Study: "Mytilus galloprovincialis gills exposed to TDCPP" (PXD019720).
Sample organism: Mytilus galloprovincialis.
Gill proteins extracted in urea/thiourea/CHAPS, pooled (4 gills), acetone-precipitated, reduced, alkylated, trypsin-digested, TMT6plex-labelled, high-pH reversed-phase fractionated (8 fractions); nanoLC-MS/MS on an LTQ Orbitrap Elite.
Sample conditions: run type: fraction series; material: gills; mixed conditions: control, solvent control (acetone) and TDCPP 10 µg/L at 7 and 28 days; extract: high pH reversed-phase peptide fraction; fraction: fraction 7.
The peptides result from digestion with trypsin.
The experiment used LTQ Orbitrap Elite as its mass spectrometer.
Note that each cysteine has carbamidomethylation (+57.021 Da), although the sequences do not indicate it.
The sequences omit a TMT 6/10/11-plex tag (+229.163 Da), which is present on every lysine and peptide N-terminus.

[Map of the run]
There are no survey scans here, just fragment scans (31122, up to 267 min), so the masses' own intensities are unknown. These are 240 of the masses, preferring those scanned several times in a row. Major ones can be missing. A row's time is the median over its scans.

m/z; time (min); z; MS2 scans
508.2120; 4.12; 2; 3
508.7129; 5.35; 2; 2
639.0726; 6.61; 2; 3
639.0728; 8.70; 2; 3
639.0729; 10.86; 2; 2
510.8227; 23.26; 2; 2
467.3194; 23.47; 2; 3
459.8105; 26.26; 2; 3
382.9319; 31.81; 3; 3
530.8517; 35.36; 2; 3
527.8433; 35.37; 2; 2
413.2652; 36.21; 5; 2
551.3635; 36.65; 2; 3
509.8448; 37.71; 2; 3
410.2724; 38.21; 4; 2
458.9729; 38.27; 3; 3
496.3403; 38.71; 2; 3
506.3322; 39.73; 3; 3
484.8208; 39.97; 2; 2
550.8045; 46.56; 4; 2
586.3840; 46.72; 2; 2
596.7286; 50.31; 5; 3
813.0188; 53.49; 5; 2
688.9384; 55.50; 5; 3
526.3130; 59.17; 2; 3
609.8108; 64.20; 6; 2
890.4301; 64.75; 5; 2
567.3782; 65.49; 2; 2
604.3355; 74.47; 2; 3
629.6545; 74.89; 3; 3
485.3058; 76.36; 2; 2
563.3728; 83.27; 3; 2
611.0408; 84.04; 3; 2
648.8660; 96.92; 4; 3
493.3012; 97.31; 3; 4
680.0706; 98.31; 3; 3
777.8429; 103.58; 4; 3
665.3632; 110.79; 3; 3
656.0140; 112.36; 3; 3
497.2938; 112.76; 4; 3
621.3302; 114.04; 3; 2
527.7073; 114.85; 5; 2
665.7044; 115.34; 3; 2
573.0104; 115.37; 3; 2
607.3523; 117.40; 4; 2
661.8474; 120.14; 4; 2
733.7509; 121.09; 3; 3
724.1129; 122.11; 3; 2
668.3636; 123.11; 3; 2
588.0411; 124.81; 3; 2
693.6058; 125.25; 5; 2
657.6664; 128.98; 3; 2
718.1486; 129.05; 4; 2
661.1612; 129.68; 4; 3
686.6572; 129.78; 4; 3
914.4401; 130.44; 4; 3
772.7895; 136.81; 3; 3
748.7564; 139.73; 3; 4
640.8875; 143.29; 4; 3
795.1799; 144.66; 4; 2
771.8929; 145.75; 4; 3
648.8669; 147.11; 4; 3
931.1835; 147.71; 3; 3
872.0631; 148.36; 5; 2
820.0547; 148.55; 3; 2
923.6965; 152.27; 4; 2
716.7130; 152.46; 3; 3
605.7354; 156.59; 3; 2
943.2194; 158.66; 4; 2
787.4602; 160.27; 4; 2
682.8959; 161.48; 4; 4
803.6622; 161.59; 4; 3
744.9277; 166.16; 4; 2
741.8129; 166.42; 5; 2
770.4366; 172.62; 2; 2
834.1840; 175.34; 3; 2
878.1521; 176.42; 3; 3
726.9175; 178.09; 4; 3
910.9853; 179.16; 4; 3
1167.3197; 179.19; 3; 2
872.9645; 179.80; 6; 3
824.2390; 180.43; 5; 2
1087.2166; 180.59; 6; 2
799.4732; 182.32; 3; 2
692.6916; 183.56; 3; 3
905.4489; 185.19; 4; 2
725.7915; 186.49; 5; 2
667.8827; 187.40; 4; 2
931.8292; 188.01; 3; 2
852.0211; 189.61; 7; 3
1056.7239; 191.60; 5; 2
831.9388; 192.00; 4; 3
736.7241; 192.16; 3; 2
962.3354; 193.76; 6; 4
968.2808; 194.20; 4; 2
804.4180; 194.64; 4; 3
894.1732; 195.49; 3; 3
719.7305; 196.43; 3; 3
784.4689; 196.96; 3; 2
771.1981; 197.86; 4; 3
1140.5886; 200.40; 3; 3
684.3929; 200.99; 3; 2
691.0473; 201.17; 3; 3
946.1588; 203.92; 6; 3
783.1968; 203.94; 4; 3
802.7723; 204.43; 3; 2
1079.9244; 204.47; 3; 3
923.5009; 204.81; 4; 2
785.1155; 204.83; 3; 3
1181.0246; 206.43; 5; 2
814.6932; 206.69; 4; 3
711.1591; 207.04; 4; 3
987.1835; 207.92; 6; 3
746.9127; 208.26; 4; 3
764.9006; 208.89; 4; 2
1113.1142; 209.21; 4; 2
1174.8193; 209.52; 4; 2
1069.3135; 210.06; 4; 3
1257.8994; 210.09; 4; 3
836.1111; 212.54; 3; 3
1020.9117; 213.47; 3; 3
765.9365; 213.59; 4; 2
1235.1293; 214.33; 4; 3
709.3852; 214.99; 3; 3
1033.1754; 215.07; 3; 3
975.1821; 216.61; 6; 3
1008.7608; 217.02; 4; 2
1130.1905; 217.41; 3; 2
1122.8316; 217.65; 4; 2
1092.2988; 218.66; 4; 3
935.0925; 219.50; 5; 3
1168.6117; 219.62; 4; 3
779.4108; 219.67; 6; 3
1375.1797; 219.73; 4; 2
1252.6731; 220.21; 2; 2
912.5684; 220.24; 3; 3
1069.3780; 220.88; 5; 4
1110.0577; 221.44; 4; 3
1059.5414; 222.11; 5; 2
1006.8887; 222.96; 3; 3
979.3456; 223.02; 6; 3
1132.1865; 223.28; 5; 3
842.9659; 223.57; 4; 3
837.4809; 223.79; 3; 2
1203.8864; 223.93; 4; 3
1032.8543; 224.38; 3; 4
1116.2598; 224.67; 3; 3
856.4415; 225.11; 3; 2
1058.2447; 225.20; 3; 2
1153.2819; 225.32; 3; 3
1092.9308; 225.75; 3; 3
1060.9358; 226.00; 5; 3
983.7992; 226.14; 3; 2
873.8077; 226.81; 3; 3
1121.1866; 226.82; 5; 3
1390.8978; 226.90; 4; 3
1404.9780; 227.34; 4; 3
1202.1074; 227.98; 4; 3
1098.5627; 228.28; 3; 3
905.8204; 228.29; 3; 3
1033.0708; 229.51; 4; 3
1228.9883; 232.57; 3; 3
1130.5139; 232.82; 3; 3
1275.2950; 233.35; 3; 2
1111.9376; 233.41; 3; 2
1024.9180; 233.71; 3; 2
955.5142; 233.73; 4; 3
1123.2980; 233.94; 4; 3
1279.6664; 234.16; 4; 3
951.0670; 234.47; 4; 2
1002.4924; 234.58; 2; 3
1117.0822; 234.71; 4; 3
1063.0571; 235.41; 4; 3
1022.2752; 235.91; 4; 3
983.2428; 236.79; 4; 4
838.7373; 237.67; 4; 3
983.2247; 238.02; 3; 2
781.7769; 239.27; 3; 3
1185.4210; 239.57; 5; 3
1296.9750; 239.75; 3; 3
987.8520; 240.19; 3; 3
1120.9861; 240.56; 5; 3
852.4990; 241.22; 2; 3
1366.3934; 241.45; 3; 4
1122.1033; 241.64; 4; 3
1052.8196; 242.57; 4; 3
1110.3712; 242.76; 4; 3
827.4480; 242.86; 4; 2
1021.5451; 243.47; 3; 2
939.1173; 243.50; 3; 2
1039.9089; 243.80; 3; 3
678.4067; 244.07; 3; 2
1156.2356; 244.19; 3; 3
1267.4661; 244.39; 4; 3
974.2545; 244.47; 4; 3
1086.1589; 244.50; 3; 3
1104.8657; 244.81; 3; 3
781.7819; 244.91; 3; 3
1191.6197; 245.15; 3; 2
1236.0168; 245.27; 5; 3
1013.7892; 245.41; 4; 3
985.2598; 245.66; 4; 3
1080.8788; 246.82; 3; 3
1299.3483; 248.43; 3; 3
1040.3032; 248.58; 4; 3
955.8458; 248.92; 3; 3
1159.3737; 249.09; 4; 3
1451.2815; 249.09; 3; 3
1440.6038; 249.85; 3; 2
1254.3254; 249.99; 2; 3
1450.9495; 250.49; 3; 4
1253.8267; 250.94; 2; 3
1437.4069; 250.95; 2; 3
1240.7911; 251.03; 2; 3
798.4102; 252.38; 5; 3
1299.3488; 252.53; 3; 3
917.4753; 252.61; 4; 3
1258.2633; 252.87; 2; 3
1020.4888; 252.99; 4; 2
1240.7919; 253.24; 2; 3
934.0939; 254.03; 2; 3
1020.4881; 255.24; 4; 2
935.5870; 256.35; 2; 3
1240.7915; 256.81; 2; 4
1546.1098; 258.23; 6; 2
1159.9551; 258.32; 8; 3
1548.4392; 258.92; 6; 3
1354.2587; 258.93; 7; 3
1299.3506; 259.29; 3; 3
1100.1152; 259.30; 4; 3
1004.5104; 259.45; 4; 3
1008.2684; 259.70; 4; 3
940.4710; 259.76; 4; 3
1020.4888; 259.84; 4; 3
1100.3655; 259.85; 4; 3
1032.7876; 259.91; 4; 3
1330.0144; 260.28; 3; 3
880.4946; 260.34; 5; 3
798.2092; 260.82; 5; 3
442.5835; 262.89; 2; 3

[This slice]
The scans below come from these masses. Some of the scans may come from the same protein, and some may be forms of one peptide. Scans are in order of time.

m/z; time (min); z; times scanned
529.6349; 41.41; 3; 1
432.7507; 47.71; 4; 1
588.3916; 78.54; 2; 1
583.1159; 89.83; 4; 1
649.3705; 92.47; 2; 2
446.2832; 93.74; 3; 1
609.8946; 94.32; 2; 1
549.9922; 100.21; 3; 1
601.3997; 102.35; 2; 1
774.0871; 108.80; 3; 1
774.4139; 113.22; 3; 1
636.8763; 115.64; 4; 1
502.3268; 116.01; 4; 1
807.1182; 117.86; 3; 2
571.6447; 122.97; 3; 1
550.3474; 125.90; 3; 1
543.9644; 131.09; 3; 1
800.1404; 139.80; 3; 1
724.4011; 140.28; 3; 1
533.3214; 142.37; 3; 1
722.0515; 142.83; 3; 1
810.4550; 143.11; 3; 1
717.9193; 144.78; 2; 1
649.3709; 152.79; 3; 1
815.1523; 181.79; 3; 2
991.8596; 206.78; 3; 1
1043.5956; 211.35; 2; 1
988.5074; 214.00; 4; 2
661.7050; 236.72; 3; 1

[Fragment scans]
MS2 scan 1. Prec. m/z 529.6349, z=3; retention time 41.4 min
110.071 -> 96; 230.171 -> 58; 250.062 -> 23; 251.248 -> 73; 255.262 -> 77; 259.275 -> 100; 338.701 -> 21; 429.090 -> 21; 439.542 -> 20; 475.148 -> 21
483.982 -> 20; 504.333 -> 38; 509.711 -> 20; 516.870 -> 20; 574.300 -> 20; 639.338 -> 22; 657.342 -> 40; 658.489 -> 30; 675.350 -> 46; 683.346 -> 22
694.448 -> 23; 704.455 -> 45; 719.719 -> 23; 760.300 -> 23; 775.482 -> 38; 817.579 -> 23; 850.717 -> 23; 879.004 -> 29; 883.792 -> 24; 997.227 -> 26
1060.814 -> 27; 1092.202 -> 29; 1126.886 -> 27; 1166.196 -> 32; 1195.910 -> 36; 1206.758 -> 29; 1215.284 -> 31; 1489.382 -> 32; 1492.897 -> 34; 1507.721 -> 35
Marked peaks: 110.071 -> imm(H), 230.171 -> whole tag, 504.333 -> y2, 574.300 -> b3, 657.342 -> b4-18, 675.350 -> b4, 704.455 -> y4, 775.482 -> y5
Match: QESTHASIQK [very high]
Source protein: Serologically defined colon cancer antigen 8 (MGAL_10B045747, A0A8B6D8Q6)

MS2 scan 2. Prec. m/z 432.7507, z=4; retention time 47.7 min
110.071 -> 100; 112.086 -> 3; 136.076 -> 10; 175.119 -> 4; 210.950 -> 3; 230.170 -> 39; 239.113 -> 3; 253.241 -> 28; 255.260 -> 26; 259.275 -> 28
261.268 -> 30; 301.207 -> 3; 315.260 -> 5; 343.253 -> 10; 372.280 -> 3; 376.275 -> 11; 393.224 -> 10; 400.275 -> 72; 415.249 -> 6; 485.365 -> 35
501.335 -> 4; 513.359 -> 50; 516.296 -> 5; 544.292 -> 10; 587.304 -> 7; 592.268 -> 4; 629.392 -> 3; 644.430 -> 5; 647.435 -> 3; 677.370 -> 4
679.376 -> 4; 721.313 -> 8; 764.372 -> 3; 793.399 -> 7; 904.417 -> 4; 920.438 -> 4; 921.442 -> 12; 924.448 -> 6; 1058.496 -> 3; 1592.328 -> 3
Marked peaks: 110.071 -> imm(H), 112.086 -> imm(R-17), 230.170 -> whole tag, 315.260 -> a1, 343.253 -> b1, 372.280 -> a2, 376.275 -> y1, 400.275 -> b2, 485.365 -> a3, 513.359 -> b3, 629.392 -> y3-17
Match: LGIHEDSTNRK [high]
Source protein: Heat shock protein 90 (hsp90-2, C0Z203)

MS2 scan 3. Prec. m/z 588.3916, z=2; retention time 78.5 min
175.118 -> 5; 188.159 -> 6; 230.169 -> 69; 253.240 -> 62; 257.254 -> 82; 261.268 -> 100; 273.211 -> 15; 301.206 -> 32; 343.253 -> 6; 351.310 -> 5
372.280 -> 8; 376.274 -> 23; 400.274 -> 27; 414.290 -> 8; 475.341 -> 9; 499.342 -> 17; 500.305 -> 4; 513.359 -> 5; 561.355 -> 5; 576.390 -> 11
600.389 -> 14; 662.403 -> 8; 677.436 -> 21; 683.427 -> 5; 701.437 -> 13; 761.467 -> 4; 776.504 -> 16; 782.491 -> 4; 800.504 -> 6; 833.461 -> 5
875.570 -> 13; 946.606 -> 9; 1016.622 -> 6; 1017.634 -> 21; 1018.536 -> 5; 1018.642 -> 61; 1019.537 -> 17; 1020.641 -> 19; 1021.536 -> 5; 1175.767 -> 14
Marked peaks: 230.169 -> whole tag, 273.211 -> a1, 301.206 -> b1, 372.280 -> a2, 376.274 -> y1, 400.274 -> b2, 475.341 -> y2, 499.342 -> b3, 576.390 -> y3, 600.389 -> b4, 677.436 -> y4, 683.427 -> b5-18, 701.437 -> b5, 776.504 -> y5, 782.491 -> b6-18, 800.504 -> b6, 875.570 -> y6, 1175.767 -> precursor
Match: AVVTTVK [high]
Source protein: Thioredoxin domain-containing protein (MGAL_10B068796, A0A8B6HM16)
Looks chimeric with: ALVTGAGK (2+), giving 414.290 -> b2, 513.359 -> b3, 561.355 -> y4, 662.403 -> y5, 761.467 -> y6

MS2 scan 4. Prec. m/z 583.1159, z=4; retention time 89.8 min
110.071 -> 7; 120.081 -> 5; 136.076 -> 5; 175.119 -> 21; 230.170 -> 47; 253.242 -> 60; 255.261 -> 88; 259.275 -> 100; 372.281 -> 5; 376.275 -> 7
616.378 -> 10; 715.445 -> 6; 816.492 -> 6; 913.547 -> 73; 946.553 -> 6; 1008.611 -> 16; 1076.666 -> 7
Marked peaks: 175.119 -> y1, 230.170 -> whole tag, 616.378 -> y5, 715.445 -> y6, 816.492 -> y7, 913.547 -> y8, 946.553 -> b4
Match: KTEEIKPTVVTIQR [high]
Source protein: DUF4590 domain-containing protein (MGAL_10B080377, A0A8B6GM98)

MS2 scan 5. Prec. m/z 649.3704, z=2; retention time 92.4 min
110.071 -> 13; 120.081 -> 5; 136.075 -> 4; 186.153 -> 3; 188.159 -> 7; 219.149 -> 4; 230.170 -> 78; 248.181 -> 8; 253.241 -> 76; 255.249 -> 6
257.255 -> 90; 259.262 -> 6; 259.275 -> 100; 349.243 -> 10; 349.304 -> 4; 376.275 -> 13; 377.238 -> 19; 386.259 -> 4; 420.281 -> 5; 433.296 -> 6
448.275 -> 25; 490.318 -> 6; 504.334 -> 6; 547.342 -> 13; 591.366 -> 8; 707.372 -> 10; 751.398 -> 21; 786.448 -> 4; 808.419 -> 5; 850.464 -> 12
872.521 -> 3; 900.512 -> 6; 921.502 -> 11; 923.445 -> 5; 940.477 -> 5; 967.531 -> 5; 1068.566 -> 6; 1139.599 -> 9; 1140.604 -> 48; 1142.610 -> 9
Marked peaks: 120.081 -> imm(F), 230.170 -> whole tag, 349.243 -> a1, 376.275 -> y1, 377.238 -> b1, 420.281 -> a2, 448.275 -> b2, 490.318 -> y2, 547.342 -> b3, 591.366 -> y3, 707.372 -> b4, 751.398 -> y4, 808.419 -> b5, 850.464 -> y5, 921.502 -> y6
Match: FAVCTNK [very high]
Source protein: Thioredoxin domain-containing protein (MGAL_10B068796, A0A8B6HM16)

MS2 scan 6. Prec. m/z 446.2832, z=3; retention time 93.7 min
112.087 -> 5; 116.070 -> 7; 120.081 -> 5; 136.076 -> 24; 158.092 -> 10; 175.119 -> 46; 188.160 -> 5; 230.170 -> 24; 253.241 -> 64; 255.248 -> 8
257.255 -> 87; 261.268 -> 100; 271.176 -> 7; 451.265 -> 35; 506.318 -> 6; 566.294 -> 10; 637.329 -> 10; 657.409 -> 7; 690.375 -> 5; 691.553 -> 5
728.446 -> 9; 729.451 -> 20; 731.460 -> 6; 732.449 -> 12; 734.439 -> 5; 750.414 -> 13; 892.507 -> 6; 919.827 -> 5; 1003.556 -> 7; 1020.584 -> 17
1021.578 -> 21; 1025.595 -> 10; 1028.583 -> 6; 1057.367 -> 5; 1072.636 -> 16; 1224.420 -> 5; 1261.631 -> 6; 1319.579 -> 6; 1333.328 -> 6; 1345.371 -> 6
Marked peaks: 112.087 -> imm(R-17), 136.076 -> imm(Y), 158.092 -> y1-17, 175.119 -> y1, 230.170 -> whole tag, 271.176 -> y2-17, 451.265 -> y3, 566.294 -> y4, 637.329 -> y5, 750.414 -> y6
Match: KIADYLR [very high]
Source protein: Heat shock protein 90 (hsp90-2, C0Z203)

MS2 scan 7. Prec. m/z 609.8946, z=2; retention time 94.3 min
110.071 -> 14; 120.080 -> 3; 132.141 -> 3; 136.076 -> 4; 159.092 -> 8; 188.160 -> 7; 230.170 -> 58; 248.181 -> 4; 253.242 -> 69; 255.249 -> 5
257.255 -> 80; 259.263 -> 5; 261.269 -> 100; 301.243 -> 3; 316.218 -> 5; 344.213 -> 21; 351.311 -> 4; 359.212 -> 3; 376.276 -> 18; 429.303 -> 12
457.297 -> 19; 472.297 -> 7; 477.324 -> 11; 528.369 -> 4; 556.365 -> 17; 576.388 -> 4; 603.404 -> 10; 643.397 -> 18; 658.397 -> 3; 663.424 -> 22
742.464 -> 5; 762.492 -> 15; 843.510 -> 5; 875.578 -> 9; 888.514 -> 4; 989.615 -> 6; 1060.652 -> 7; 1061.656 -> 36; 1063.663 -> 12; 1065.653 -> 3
Marked peaks: 230.170 -> whole tag, 316.218 -> a1, 344.213 -> b1, 376.276 -> y1, 429.303 -> a2, 457.297 -> b2, 477.324 -> y2, 528.369 -> a3, 556.365 -> b3, 576.388 -> y3, 643.397 -> b4, 663.424 -> y4, 742.464 -> b5, 762.492 -> y5, 843.510 -> b6, 875.578 -> y6
Match: NLVSVTK [very high]
Source protein: Heat shock protein 90 (hsp90-2, C0Z203)

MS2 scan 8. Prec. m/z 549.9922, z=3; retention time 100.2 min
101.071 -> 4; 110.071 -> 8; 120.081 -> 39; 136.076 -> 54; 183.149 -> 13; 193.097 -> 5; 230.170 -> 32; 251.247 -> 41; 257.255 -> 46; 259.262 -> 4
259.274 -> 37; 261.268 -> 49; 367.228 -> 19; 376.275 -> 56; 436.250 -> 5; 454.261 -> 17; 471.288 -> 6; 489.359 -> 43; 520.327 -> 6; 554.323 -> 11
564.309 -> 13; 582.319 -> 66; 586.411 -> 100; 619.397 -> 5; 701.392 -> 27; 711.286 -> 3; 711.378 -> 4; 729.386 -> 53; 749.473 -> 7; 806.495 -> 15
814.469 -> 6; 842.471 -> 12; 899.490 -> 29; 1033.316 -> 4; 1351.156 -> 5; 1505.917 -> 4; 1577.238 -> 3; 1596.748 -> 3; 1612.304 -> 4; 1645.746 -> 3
Marked peaks: 101.071 -> imm(Q), 110.071 -> imm(H), 120.081 -> imm(F), 136.076 -> imm(Y), 230.170 -> whole tag, 367.228 -> b1, 376.275 -> y1, 436.250 -> b2-18, 454.261 -> b2, 489.359 -> y2, 554.323 -> a3, 564.309 -> b3-18, 582.319 -> b3, 586.411 -> y3, 701.392 -> a4, 711.378 -> b4-18, 729.386 -> b4, 749.473 -> y4, 806.495 -> y5, 842.471 -> b5, 899.490 -> b6
Match: HSQFIGYPIK [very high]
Source protein: Heat shock protein 90 (hsp90-2, C0Z203)

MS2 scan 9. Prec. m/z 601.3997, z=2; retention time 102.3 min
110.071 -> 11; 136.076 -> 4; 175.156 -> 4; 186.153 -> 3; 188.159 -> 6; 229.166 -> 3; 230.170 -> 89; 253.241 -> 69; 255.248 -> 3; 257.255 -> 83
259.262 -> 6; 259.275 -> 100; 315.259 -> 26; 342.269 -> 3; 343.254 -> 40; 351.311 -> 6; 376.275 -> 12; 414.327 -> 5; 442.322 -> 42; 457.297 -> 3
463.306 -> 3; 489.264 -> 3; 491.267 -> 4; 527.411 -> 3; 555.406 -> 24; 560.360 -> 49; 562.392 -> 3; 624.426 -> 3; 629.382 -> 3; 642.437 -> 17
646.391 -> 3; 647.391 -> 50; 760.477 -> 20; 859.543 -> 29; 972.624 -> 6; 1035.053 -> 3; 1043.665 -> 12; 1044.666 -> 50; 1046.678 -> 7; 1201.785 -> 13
Marked peaks: 230.170 -> whole tag, 315.259 -> a1, 343.254 -> b1, 376.275 -> y1, 414.327 -> a2, 442.322 -> b2, 463.306 -> y2, 527.411 -> a3, 555.406 -> b3, 560.360 -> y3, 624.426 -> b4-18, 629.382 -> y4-18, 642.437 -> b4, 647.391 -> y4, 760.477 -> y5, 859.543 -> y6, 1201.785 -> precursor
Match: IVISPSK [high]
Source protein: Heparan sulfate proteoglycan 2 (Perlecan) (MGAL_10B066868, A0A8B6E7A6)

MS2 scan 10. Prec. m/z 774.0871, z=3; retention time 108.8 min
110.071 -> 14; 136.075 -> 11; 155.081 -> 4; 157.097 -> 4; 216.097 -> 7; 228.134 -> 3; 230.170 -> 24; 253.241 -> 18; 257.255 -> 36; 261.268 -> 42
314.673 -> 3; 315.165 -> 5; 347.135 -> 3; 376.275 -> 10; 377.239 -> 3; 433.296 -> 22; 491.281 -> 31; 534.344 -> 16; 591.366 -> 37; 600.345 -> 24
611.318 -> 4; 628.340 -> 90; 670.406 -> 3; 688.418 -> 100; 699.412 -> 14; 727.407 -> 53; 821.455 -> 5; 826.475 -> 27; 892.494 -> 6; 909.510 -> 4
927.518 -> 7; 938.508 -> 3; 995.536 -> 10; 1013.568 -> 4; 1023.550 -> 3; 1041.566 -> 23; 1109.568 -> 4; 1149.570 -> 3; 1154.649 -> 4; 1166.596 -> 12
Marked peaks: 110.071 -> imm(H), 136.075 -> imm(Y), 155.081 -> PG internal, 216.097 -> TN internal, 228.134 -> NI internal, 230.170 -> whole tag, 314.673 -> b3^2, 315.165 -> VTN internal, 376.275 -> y1, 377.239 -> b1, 433.296 -> y2, 491.281 -> b2, 534.344 -> y3, 591.366 -> y4, 600.345 -> a3, 611.318 -> b3-17, 628.340 -> b3, 670.406 -> y5-18, 688.418 -> y5, 699.412 -> a4, 727.407 -> b4, 826.475 -> b5, 909.510 -> b6-18, 927.518 -> b6, 938.508 -> y7, 995.536 -> y8, 1013.568 -> a7, 1023.550 -> b7-18, 1041.566 -> b7, 1109.568 -> y9, 1149.570 -> y10-17, 1154.649 -> b8, 1166.596 -> y10
Match: FNHVVTNIGNGYSPGTGK [very high]
Source protein: C1q domain-containing protein (MGAL_10B072756, A0A8B6D0S5)

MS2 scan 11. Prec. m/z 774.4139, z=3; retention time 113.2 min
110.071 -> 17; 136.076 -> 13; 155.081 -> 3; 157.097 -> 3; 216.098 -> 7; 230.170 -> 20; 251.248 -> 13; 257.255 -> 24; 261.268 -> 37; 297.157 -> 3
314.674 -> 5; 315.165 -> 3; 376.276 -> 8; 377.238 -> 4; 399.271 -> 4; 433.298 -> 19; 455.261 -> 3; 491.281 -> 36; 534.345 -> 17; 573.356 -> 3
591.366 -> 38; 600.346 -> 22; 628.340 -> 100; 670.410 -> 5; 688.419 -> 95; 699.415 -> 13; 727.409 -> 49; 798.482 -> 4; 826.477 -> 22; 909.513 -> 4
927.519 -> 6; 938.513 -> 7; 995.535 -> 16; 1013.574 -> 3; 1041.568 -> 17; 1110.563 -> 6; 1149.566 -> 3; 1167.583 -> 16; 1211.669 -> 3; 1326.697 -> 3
Relative to scan 10, the neutral mass is about 0.98 Da heavier. The peaks in common include scan 10's b7, y1, y2, y3, y4, y5, y7 and y8. Shifted by that mass: that scan's y9 to 1110.563, y10 to 1167.583.
Marked peaks: 110.071 -> imm(H), 136.076 -> imm(Y), 155.081 -> PG internal, 216.098 -> TN internal, 230.170 -> whole tag, 297.157 -> VTN-18 internal, 314.674 -> b3^2, 315.165 -> VTN internal, 376.276 -> y1, 377.238 -> b1, 433.298 -> y2, 455.261 -> b6-18^2, 491.281 -> b2, 534.345 -> y3, 573.356 -> y4-18, 591.366 -> y4, 600.346 -> a3, 628.340 -> b3, 670.410 -> y5-18, 688.419 -> y5, 699.415 -> a4, 727.409 -> b4, 798.482 -> a5, 826.477 -> b5, 909.513 -> b6-18, 927.519 -> b6, 938.513 -> y7, 995.535 -> y8, 1013.574 -> a7, 1041.568 -> b7, 1110.563 -> y9, 1149.566 -> y10-18, 1167.583 -> y10, 1211.669 -> b9, 1326.697 -> b10
Match: FNHVVTNIGN[+0.9840]GYSPGTGK [very high]
Source protein: C1q domain-containing protein (MGAL_10B072756, A0A8B6D0S5)

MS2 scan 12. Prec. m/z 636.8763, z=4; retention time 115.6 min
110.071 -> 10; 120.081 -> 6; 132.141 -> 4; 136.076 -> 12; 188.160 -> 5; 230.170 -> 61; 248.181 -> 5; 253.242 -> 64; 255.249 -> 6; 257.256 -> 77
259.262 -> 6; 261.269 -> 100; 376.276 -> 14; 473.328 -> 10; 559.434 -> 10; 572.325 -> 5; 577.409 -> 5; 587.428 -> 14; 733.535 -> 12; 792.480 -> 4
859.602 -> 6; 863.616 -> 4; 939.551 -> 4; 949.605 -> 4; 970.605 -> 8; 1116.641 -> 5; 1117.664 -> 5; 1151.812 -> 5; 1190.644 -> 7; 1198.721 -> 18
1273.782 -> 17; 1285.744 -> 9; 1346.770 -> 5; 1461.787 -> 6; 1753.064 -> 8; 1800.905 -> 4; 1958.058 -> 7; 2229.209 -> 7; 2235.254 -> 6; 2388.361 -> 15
Marked peaks: 120.081 -> imm(F), 136.076 -> imm(Y), 230.170 -> whole tag, 376.276 -> y1, 559.434 -> a1, 587.428 -> b1, 733.535 -> y2, 949.605 -> y4, 970.605 -> b5, 1198.721 -> b7, 1285.744 -> b8, 1346.770 -> y7, 1461.787 -> y8, 1958.058 -> y13
Match: KPTANLDSYFTDKK [very high]
Source protein: Calnexin (MGAL_10B072032, A0A8B6F1Q0)

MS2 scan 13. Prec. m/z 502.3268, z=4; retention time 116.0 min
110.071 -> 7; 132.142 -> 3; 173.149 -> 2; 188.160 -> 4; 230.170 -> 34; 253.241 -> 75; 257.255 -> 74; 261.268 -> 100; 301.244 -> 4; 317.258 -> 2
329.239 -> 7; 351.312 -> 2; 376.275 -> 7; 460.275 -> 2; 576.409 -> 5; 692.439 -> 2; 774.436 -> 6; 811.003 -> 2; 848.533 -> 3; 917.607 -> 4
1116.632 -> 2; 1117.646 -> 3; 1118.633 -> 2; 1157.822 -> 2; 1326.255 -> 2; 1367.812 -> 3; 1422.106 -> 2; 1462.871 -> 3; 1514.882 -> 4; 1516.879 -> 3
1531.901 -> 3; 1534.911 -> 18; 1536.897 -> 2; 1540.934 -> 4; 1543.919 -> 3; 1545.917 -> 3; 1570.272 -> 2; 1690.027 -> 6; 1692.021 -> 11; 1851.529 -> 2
Marked peaks: 230.170 -> whole tag, 301.244 -> a1, 329.239 -> b1, 376.275 -> y1, 460.275 -> b2
Match: VMKDILDKK [high]
Source protein: Heat shock protein 90 (hsp90-2, C0Z203)

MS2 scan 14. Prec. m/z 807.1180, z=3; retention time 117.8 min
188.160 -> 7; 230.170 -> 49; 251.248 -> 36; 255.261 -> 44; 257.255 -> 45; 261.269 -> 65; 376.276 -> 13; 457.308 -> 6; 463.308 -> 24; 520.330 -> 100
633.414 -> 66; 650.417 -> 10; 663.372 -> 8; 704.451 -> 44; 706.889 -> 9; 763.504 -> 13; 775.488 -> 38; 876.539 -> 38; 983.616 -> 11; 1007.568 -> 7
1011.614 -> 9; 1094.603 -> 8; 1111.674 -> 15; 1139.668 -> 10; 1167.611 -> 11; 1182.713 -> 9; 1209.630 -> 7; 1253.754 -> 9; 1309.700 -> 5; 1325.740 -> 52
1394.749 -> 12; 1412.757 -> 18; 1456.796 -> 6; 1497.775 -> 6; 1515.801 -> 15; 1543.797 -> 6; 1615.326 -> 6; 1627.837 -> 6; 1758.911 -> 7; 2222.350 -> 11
Marked peaks: 230.170 -> whole tag, 376.276 -> y1, 457.308 -> b2, 463.308 -> y2, 520.330 -> y3, 633.414 -> y4, 650.417 -> b4-17, 663.372 -> b11^2, 704.451 -> y5, 706.889 -> b12^2, 763.504 -> b5-17, 775.488 -> y6, 876.539 -> y7, 983.616 -> a8, 1007.568 -> y8, 1011.614 -> b8, 1094.603 -> y9, 1111.674 -> a9, 1139.668 -> b9, 1209.630 -> y10, 1325.740 -> b11, 1394.749 -> b12-18, 1412.757 -> b12, 1543.797 -> b13, 1627.837 -> b14-17
Match: ARPIISGSQADSMTAALGSK [very high]
Source protein: Heparan sulfate proteoglycan 2 (Perlecan) (MGAL_10B066868, A0A8B6E7A6)

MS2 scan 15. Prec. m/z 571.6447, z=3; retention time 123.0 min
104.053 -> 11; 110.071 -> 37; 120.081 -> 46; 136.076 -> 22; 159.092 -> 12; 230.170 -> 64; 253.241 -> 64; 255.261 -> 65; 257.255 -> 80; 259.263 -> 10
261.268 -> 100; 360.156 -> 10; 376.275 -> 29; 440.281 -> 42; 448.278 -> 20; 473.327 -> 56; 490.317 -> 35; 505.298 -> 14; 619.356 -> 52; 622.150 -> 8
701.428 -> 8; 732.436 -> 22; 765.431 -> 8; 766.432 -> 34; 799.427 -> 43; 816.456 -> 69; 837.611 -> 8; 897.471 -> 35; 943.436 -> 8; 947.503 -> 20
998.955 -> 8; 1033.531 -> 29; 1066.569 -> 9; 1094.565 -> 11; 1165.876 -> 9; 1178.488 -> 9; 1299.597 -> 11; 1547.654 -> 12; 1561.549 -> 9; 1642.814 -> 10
Marked peaks: 104.053 -> imm(M), 120.081 -> imm(F), 230.170 -> whole tag, 360.156 -> PFD internal, 376.275 -> y1, 440.281 -> b2-17, 490.317 -> y2, 619.356 -> y3, 701.428 -> b4, 766.432 -> y4, 799.427 -> b5-17, 816.456 -> b5, 897.471 -> y5, 947.503 -> b6, 1066.569 -> a7, 1094.565 -> b7
Match: RAPFDMFENK [very high]
Source protein: Heat shock protein 90 (hsp90-2, C0Z203)

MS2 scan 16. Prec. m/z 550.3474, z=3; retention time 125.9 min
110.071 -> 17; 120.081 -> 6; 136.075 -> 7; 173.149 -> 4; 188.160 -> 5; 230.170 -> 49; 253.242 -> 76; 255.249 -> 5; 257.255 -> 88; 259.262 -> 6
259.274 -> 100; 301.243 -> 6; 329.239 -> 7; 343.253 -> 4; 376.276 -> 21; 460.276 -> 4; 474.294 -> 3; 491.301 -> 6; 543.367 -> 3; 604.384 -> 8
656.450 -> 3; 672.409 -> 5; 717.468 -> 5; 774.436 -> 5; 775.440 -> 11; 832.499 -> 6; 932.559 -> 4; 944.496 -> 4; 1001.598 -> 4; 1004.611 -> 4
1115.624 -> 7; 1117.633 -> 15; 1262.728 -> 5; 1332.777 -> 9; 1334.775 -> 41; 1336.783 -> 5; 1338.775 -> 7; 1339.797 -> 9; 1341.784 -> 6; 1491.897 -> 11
Against scan 13, the neutral mass is about 357.26 Da lighter. Shared peaks include that scan's b1, b2 and y1.
Marked peaks: 230.170 -> whole tag, 301.243 -> a1, 329.239 -> b1, 376.276 -> y1, 460.276 -> b2, 491.301 -> y2, 604.384 -> y3, 717.468 -> y4, 832.499 -> y5, 932.559 -> b4
Match: VMKDILDK [high]
Source protein: Heat shock protein 90 (hsp90-2, C0Z203)

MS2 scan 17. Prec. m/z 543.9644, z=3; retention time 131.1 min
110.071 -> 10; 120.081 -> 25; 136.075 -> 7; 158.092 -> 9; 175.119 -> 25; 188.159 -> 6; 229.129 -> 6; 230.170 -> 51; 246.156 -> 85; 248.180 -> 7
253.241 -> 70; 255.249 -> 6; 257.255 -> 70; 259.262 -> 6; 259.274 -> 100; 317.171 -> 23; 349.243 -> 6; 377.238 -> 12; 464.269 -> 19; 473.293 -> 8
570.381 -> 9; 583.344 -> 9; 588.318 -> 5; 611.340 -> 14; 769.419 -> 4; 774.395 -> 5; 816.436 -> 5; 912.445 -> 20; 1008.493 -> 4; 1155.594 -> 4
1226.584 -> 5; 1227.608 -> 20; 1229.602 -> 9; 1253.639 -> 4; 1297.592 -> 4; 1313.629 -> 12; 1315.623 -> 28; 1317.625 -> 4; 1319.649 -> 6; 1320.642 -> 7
Marked peaks: 120.081 -> imm(F), 158.092 -> y1-17, 175.119 -> y1, 229.129 -> y2-17, 230.170 -> whole tag, 246.156 -> y2, 349.243 -> a1, 377.238 -> b1, 464.269 -> b2, 583.344 -> a3, 588.318 -> DKD internal, 611.340 -> b3, 774.395 -> WDKD internal, 816.436 -> y5-17, 912.445 -> b5, 1253.639 -> y8
Match: FSFWDKDAR [very high]
Source protein: mRNA export factor (MGAL_10B068735, A0A8B6E2J0)

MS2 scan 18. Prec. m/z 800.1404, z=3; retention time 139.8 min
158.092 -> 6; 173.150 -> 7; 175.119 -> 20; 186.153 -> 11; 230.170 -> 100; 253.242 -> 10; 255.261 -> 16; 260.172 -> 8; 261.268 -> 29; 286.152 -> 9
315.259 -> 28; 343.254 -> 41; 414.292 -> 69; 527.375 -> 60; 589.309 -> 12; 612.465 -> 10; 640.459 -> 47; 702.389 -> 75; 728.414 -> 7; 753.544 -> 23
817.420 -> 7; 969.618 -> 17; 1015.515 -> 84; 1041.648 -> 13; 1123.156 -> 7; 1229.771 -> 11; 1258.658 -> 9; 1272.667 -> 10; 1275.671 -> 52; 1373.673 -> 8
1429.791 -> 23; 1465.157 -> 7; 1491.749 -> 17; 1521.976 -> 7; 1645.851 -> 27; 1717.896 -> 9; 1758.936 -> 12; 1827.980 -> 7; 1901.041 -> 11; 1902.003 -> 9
Marked peaks: 158.092 -> y1-17, 175.119 -> y1, 230.170 -> whole tag, 286.152 -> y2-17, 315.259 -> a1, 343.254 -> b1, 414.292 -> b2, 527.375 -> b3, 589.309 -> y5, 612.465 -> a4, 640.459 -> b4, 702.389 -> y6, 753.544 -> b5, 817.420 -> y7, 969.618 -> b7, 1015.515 -> y9, 1429.791 -> y11
Match: IAIIITDGKPTDINATQR [very high]
Source protein: a variant or close relative of VWFA domain-containing protein (MGAL_10B053114, A0A8B6EJF4)

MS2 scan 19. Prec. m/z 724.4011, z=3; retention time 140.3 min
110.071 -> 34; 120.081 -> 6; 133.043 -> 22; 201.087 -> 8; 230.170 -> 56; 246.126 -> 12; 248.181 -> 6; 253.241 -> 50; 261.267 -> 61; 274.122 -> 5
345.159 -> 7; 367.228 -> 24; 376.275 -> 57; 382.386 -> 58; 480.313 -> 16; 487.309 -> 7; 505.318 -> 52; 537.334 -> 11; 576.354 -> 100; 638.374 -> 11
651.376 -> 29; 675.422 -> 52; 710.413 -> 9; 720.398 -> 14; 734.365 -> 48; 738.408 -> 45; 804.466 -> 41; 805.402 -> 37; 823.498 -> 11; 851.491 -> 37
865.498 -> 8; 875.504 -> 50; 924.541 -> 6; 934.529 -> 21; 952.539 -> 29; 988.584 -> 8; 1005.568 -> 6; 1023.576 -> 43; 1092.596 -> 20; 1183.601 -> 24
Marked peaks: 110.071 -> imm(H), 133.043 -> imm(C(cam)), 201.087 -> AE internal, 230.170 -> whole tag, 246.126 -> CL-28 internal, 274.122 -> CL internal, 345.159 -> ACL internal, 367.228 -> b1, 376.275 -> y1, 480.313 -> b2, 487.309 -> y2-18, 505.318 -> y2, 537.334 -> b3, 576.354 -> y3, 651.376 -> b4, 675.422 -> y4, 710.413 -> a5, 720.398 -> b5-18, 738.408 -> b5, 804.466 -> y5, 823.498 -> a6, 851.491 -> b6, 875.504 -> y6, 924.541 -> a7, 934.529 -> b7-18, 952.539 -> b7, 988.584 -> y7, 1005.568 -> b8-18, 1023.576 -> b8, 1183.601 -> b9
Match: HLGNSLTACLAEVAEK [very high]
Source protein: DPY30 domain-containing protein (MGAL_10B061985, A0A8B6HE47)

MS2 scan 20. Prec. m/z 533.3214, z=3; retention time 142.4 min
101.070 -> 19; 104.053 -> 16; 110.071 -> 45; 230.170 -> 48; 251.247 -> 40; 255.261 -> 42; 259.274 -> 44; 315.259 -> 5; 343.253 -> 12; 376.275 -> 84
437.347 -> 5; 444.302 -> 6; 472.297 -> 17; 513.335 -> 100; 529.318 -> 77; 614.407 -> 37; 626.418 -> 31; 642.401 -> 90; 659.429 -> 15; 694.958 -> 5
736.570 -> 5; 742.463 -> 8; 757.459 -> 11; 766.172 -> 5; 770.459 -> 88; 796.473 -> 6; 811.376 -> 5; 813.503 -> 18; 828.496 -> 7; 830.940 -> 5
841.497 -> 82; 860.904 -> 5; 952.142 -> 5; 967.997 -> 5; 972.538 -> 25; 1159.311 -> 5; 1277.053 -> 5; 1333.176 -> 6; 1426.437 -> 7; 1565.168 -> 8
Marked peaks: 101.070 -> imm(Q), 104.053 -> imm(M), 110.071 -> imm(H), 230.170 -> whole tag, 315.259 -> a1, 343.253 -> b1, 376.275 -> y1, 444.302 -> a2, 472.297 -> b2, 513.335 -> y2, 529.318 -> b3, 614.407 -> a4, 626.418 -> y3, 642.401 -> b4, 742.463 -> a5, 757.459 -> y4, 770.459 -> b5, 813.503 -> a6, 828.496 -> y5, 841.497 -> b6, 972.538 -> b7
Match: LEGLQAMLHK [very high]
Source protein: Uncharacterized protein (MGAL_10B020795, A0A8B6HJ58)

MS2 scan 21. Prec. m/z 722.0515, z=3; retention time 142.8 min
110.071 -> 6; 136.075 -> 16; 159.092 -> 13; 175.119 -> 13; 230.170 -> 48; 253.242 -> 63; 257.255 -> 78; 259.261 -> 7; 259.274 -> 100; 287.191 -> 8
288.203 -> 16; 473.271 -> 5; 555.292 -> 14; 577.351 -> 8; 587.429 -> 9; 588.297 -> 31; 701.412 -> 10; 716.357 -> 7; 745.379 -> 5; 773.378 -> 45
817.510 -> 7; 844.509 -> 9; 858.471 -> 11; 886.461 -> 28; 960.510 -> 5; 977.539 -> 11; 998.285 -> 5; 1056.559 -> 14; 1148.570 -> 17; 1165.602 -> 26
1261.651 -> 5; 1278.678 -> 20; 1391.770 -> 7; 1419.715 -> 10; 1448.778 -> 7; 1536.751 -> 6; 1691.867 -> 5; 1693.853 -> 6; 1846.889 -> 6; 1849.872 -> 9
Marked peaks: 159.092 -> imm(W), 175.119 -> y1, 230.170 -> whole tag, 287.191 -> b1, 473.271 -> b2, 588.297 -> b3, 701.412 -> y4-17, 716.357 -> b4, 745.379 -> a5, 773.378 -> b5, 817.510 -> y5, 858.471 -> a6, 886.461 -> b6, 960.510 -> y6-17, 977.539 -> y6, 1056.559 -> b8, 1148.570 -> y8-17, 1165.602 -> y8, 1261.651 -> y9-17, 1278.678 -> y9, 1391.770 -> y10, 1448.778 -> y11, 1691.867 -> y13
Match: GWDQGLLGMCVGEKR [very high]
Source protein: peptidylprolyl isomerase (AM593_10491, A0A3R5TR15)

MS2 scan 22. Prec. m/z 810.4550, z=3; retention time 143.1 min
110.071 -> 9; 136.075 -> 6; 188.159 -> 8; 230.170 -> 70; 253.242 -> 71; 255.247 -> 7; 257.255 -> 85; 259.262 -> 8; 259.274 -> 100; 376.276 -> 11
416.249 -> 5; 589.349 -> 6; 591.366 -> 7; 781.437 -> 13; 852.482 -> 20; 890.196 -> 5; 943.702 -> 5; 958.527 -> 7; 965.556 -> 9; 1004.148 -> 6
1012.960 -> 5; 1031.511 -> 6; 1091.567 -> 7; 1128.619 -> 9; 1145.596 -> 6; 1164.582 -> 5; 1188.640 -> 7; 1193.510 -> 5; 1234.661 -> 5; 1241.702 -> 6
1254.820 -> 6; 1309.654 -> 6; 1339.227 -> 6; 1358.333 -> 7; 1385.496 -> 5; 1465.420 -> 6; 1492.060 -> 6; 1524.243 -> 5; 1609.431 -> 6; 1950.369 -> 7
Marked peaks: 136.075 -> imm(Y), 230.170 -> whole tag, 376.276 -> y1, 416.249 -> b1, 781.437 -> y5, 852.482 -> y6, 965.556 -> y7, 1128.619 -> y8, 1188.640 -> b7, 1241.702 -> y9
Match: WEGGGKDIYLAGSFNK [high]
Source protein: 5'-AMP-activated protein kinase subunit beta-1 (MGAL_10B019237, A0A8B6DHN4)

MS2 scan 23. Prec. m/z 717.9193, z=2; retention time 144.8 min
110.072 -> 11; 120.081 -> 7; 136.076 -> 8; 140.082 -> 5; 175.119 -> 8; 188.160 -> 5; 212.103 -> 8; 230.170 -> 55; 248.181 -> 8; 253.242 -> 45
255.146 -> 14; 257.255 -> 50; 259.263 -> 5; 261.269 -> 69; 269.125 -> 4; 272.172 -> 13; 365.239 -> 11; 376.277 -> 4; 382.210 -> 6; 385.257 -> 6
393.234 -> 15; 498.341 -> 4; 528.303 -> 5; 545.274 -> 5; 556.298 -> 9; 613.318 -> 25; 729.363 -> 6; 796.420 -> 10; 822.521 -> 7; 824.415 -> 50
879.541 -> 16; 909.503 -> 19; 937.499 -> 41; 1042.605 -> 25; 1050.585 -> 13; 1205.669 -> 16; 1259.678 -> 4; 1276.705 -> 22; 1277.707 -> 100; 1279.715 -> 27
Marked peaks: 136.076 -> imm(Y), 175.119 -> y1, 230.170 -> whole tag, 255.146 -> y2-17, 269.125 -> GPN internal, 272.172 -> y2, 365.239 -> a1, 382.210 -> GPNL internal, 385.257 -> y3, 393.234 -> b1, 498.341 -> y4, 528.303 -> a2, 556.298 -> b2, 613.318 -> b3, 796.420 -> a5, 822.521 -> y7, 824.415 -> b5, 879.541 -> y8, 909.503 -> a6, 937.499 -> b6, 1042.605 -> y9, 1050.585 -> b7
Match: YYGPNLILPR [very high]
Source protein: DUF4590 domain-containing protein (MGAL_10B080377, A0A8B6GM98)

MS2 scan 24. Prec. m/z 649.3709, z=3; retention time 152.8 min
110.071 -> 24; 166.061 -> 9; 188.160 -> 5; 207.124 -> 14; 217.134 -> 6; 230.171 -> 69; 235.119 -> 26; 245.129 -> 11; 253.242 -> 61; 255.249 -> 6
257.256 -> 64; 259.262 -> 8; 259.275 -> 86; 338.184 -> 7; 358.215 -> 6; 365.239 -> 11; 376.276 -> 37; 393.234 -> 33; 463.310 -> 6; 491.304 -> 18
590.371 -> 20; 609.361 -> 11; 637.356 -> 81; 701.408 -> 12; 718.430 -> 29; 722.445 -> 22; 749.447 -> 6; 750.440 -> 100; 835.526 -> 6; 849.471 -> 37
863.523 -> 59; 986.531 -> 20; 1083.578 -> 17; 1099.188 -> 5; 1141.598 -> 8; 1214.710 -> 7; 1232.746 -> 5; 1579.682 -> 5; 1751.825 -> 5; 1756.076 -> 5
Marked peaks: 110.071 -> imm(H), 207.124 -> PH-28 internal, 217.134 -> PF-28 internal, 230.171 -> whole tag, 235.119 -> PH internal, 245.129 -> PF internal, 358.215 -> PFI internal, 365.239 -> a1, 376.276 -> y1, 393.234 -> b1, 491.304 -> y2, 590.371 -> y3, 609.361 -> a3, 637.356 -> b3, 701.408 -> y4-17, 718.430 -> y4, 722.445 -> a4, 750.440 -> b4, 835.526 -> a5, 849.471 -> y5, 863.523 -> b5, 986.531 -> y6, 1083.578 -> y7
Match: YPFILPHMQVDK [very high]
Source protein: PUA domain protein (MGAL_10B037976, A0A8B6BM23)

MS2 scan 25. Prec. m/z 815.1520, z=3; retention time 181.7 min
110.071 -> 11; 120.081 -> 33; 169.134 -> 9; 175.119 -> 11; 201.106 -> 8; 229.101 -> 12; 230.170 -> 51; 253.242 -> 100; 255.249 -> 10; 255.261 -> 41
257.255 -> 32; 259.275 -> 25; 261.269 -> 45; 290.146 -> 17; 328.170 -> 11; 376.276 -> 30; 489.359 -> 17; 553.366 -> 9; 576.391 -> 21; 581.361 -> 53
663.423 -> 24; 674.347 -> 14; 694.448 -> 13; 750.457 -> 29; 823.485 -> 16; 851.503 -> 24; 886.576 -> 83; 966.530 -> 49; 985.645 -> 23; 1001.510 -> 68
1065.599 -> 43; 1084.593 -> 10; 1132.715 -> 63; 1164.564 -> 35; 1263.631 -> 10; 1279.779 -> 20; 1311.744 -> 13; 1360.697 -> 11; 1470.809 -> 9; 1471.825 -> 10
Marked peaks: 120.081 -> imm(F), 230.170 -> whole tag, 376.276 -> y1, 489.359 -> y2, 576.391 -> y3, 663.423 -> y4, 750.457 -> y5, 851.503 -> y6, 886.576 -> b4, 966.530 -> y7, 985.645 -> b5, 1065.599 -> y8, 1132.715 -> b6, 1279.779 -> b7, 1311.744 -> y10
Match: KIADVFFVVDTSSSLK [very high]
Source protein: VWFA domain-containing protein (MGAL_10B053114, A0A8B6EJF4)

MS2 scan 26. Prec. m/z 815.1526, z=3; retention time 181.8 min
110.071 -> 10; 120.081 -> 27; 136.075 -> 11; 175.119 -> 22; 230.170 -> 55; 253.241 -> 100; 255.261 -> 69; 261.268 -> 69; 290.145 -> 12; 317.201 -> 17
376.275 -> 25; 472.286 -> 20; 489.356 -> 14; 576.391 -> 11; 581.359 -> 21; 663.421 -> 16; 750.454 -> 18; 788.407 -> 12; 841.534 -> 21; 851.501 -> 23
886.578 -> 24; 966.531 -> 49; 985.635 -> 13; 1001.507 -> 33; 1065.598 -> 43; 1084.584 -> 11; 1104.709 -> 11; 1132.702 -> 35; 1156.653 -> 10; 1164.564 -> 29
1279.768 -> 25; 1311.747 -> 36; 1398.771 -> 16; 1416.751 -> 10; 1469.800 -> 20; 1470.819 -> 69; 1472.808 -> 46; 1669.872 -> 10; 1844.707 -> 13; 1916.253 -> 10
The same precursor as scan 25 and at about the same time. Recurring here: scan 25's y2, y3, y4, y5, y6, y7, y8 and y10.
Marked peaks: 120.081 -> imm(F), 230.170 -> whole tag, 376.275 -> y1, 489.356 -> y2, 576.391 -> y3, 663.421 -> y4, 750.454 -> y5, 851.501 -> y6, 886.578 -> b4, 966.531 -> y7, 985.635 -> b5, 1065.598 -> y8, 1104.709 -> a6, 1132.702 -> b6, 1279.768 -> b7, 1311.747 -> y10
Match: KIADVFFVVDTSSSLK [very high]
Source protein: VWFA domain-containing protein (MGAL_10B053114, A0A8B6EJF4)

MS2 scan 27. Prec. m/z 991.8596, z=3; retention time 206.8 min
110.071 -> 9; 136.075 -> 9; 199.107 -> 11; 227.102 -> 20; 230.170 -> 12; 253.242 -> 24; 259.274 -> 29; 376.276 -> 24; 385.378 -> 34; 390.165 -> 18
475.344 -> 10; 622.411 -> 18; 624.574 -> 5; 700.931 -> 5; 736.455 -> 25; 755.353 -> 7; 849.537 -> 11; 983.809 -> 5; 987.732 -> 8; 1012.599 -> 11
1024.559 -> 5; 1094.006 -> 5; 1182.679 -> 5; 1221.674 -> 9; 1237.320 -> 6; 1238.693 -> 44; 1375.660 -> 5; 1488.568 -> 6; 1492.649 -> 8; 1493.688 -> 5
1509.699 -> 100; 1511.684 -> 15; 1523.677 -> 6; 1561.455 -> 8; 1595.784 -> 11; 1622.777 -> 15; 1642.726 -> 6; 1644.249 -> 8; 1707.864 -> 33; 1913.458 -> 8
Marked peaks: 136.075 -> imm(Y), 199.107 -> PE-28 internal, 227.102 -> PE internal, 230.170 -> whole tag, 376.276 -> y1, 390.165 -> PEY internal, 475.344 -> y2, 622.411 -> y3, 736.455 -> y4, 755.353 -> b10^2, 849.537 -> y5, 1012.599 -> y6, 1221.674 -> y8-17, 1238.693 -> y8, 1509.699 -> b10, 1622.777 -> b11
Match: RVFIMDNCEDLIPEYLNFVK [high]
Source protein: Heat shock protein 90 (hsp90-2, C0Z203)

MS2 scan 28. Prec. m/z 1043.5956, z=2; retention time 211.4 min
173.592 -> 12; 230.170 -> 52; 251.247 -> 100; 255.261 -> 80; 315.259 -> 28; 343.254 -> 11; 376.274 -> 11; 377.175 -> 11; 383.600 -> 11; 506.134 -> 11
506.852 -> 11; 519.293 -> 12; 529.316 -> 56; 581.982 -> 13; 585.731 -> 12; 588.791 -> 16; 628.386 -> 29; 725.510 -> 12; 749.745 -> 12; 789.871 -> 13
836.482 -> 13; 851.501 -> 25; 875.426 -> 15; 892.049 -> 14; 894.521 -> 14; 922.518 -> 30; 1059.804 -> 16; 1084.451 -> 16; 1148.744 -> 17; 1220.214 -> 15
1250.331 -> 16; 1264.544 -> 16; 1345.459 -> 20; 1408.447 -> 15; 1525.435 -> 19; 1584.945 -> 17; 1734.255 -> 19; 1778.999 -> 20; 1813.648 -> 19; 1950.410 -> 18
Relative to scan 25, the neutral mass is about 357.26 Da lighter. Shared peaks include that scan's y1 and y6. Shifted by that mass: scan 25's b4 to 529.316 (b3 here), b5 to 628.386 (b4 here), b7 to 922.518 (b6 here).
Marked peaks: 230.170 -> whole tag, 315.259 -> a1, 343.254 -> b1, 376.274 -> y1, 529.316 -> b3, 628.386 -> b4, 851.501 -> y6, 894.521 -> a6, 922.518 -> b6
Match: IADVFFVVDTSSSLK [high]
Source protein: VWFA domain-containing protein (MGAL_10B053114, A0A8B6EJF4)

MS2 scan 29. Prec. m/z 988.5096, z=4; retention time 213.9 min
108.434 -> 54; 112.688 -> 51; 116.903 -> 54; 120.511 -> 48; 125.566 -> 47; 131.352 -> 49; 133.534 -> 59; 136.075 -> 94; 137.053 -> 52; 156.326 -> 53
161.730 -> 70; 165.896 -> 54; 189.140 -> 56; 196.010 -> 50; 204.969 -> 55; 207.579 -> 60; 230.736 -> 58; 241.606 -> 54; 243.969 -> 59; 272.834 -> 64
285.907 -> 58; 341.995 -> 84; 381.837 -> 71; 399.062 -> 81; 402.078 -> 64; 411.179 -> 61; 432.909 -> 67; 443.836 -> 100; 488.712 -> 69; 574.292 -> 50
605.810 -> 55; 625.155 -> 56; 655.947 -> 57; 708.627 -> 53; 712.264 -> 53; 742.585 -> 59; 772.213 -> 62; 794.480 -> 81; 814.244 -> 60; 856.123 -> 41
Marked peaks: no ion series assigned
Match: no peptide assigned

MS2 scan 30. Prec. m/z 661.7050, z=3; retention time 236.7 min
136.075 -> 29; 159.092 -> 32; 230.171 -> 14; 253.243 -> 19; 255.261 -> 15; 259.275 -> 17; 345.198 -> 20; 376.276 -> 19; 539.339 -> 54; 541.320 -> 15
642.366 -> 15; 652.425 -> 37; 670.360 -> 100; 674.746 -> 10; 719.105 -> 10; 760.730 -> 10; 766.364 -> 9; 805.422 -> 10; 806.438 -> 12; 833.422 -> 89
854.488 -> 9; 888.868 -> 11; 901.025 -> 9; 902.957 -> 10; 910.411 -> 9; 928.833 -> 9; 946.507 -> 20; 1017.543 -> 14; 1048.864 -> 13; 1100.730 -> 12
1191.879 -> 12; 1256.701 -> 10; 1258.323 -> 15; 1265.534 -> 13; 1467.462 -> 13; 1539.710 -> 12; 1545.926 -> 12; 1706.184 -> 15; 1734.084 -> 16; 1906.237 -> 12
Marked peaks: 136.075 -> imm(Y), 159.092 -> imm(W), 230.171 -> whole tag, 345.198 -> b1, 376.276 -> y1, 539.339 -> y2, 541.320 -> b3, 642.366 -> a4, 652.425 -> y3, 670.360 -> b4, 833.422 -> b5, 946.507 -> b6, 1017.543 -> b7
Match: DPVEYIAQWLYK [very high]
Source protein: DPY30 domain-containing protein (MGAL_10B061985, A0A8B6HE47)

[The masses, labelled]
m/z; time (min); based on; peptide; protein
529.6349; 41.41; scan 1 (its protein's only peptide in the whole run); QESTHASIQK; Serologically defined colon cancer antigen 8 (A0A8B6D8Q6) (rests on one peptide)
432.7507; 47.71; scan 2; LGIHEDSTNRK; hsp90-2
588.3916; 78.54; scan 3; AVVTTVK; Thioredoxin domain-containing protein (A0A8B6HM16)
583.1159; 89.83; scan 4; KTEEIKPTVVTIQR; DUF4590 domain-containing protein (A0A8B6GM98)
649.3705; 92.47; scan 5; FAVCTNK; Thioredoxin domain-containing protein (A0A8B6HM16)
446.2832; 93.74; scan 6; KIADYLR; hsp90-2
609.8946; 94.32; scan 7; NLVSVTK; hsp90-2
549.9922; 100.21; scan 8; HSQFIGYPIK; hsp90-2
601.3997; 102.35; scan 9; IVISPSK; Heparan sulfate proteoglycan 2 (Perlecan) (A0A8B6E7A6)
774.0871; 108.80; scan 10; FNHVVTNIGNGYSPGTGK; C1q domain-containing protein (A0A8B6D0S5)
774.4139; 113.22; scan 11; FNHVVTNIGN[+0.9840]GYSPGTGK; C1q domain-containing protein (A0A8B6D0S5)
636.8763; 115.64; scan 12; KPTANLDSYFTDKK; Calnexin (A0A8B6F1Q0)
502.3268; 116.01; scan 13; VMKDILDKK; hsp90-2
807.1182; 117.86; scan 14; ARPIISGSQADSMTAALGSK; Heparan sulfate proteoglycan 2 (Perlecan) (A0A8B6E7A6)
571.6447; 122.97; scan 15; RAPFDMFENK; hsp90-2
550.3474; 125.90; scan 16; VMKDILDK; hsp90-2
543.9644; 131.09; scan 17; FSFWDKDAR; mRNA export factor (A0A8B6E2J0)
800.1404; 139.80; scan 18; IAIIITDGKPTDINATQR; a variant or close relative of VWFA domain-containing protein (A0A8B6EJF4)
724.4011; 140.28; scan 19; HLGNSLTACLAEVAEK; DPY30 domain-containing protein (A0A8B6HE47)
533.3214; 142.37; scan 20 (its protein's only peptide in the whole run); LEGLQAMLHK; Uncharacterized protein (A0A8B6HJ58) (rests on one peptide)
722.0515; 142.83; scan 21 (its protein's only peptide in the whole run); GWDQGLLGMCVGEKR; peptidylprolyl isomerase (A0A3R5TR15) (rests on one peptide)
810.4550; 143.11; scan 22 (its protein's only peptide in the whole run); WEGGGKDIYLAGSFNK; 5'-AMP-activated protein kinase subunit beta-1 (A0A8B6DHN4) (rests on one peptide)
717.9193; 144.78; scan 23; YYGPNLILPR; DUF4590 domain-containing protein (A0A8B6GM98)
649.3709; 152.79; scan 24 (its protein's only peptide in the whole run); YPFILPHMQVDK; PUA domain protein (A0A8B6BM23) (rests on one peptide)
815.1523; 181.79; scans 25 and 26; KIADVFFVVDTSSSLK; VWFA domain-containing protein (A0A8B6EJF4)
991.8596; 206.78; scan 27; RVFIMDNCEDLIPEYLNFVK; hsp90-2
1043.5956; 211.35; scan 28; IADVFFVVDTSSSLK; VWFA domain-containing protein (A0A8B6EJF4)
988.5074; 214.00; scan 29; unassigned; -
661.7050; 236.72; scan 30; DPVEYIAQWLYK; DPY30 domain-containing protein (A0A8B6HE47)

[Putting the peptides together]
- Scans 2, 6, 7, 8, 13, 15, 16 and 27: 8 peptides of Heat shock protein 90 (hsp90-2, C0Z203). These scans cover residues 207-216, 338-347, 359-378, 439-456, 532-538 and 566-574 of its 722 residues.
- Scans 3 and 5: 2 peptides of Thioredoxin domain-containing protein (MGAL_10B068796, A0A8B6HM16). These scans cover residues 197-203 and 534-540 of its 918 residues.
- Scans 4 and 23: 2 peptides of DUF4590 domain-containing protein (MGAL_10B080377, A0A8B6GM98). These scans cover residues 520-529 and 823-836 of its 1731 residues.
- Scans 9 and 14: 2 peptides of Heparan sulfate proteoglycan 2 (Perlecan) (MGAL_10B066868, A0A8B6E7A6). These scans cover residues 434-440 and 886-905 of its 1704 residues.
- Scans 18, 25, 26 and 28: 3 peptides of VWFA domain-containing protein (MGAL_10B053114, A0A8B6EJF4) or of its close relatives.
- Scans 19 and 30: 2 peptides of DPY30 domain-containing protein (MGAL_10B061985, A0A8B6HE47). These scans cover residues 9-24 and 28-39 of its 166 residues.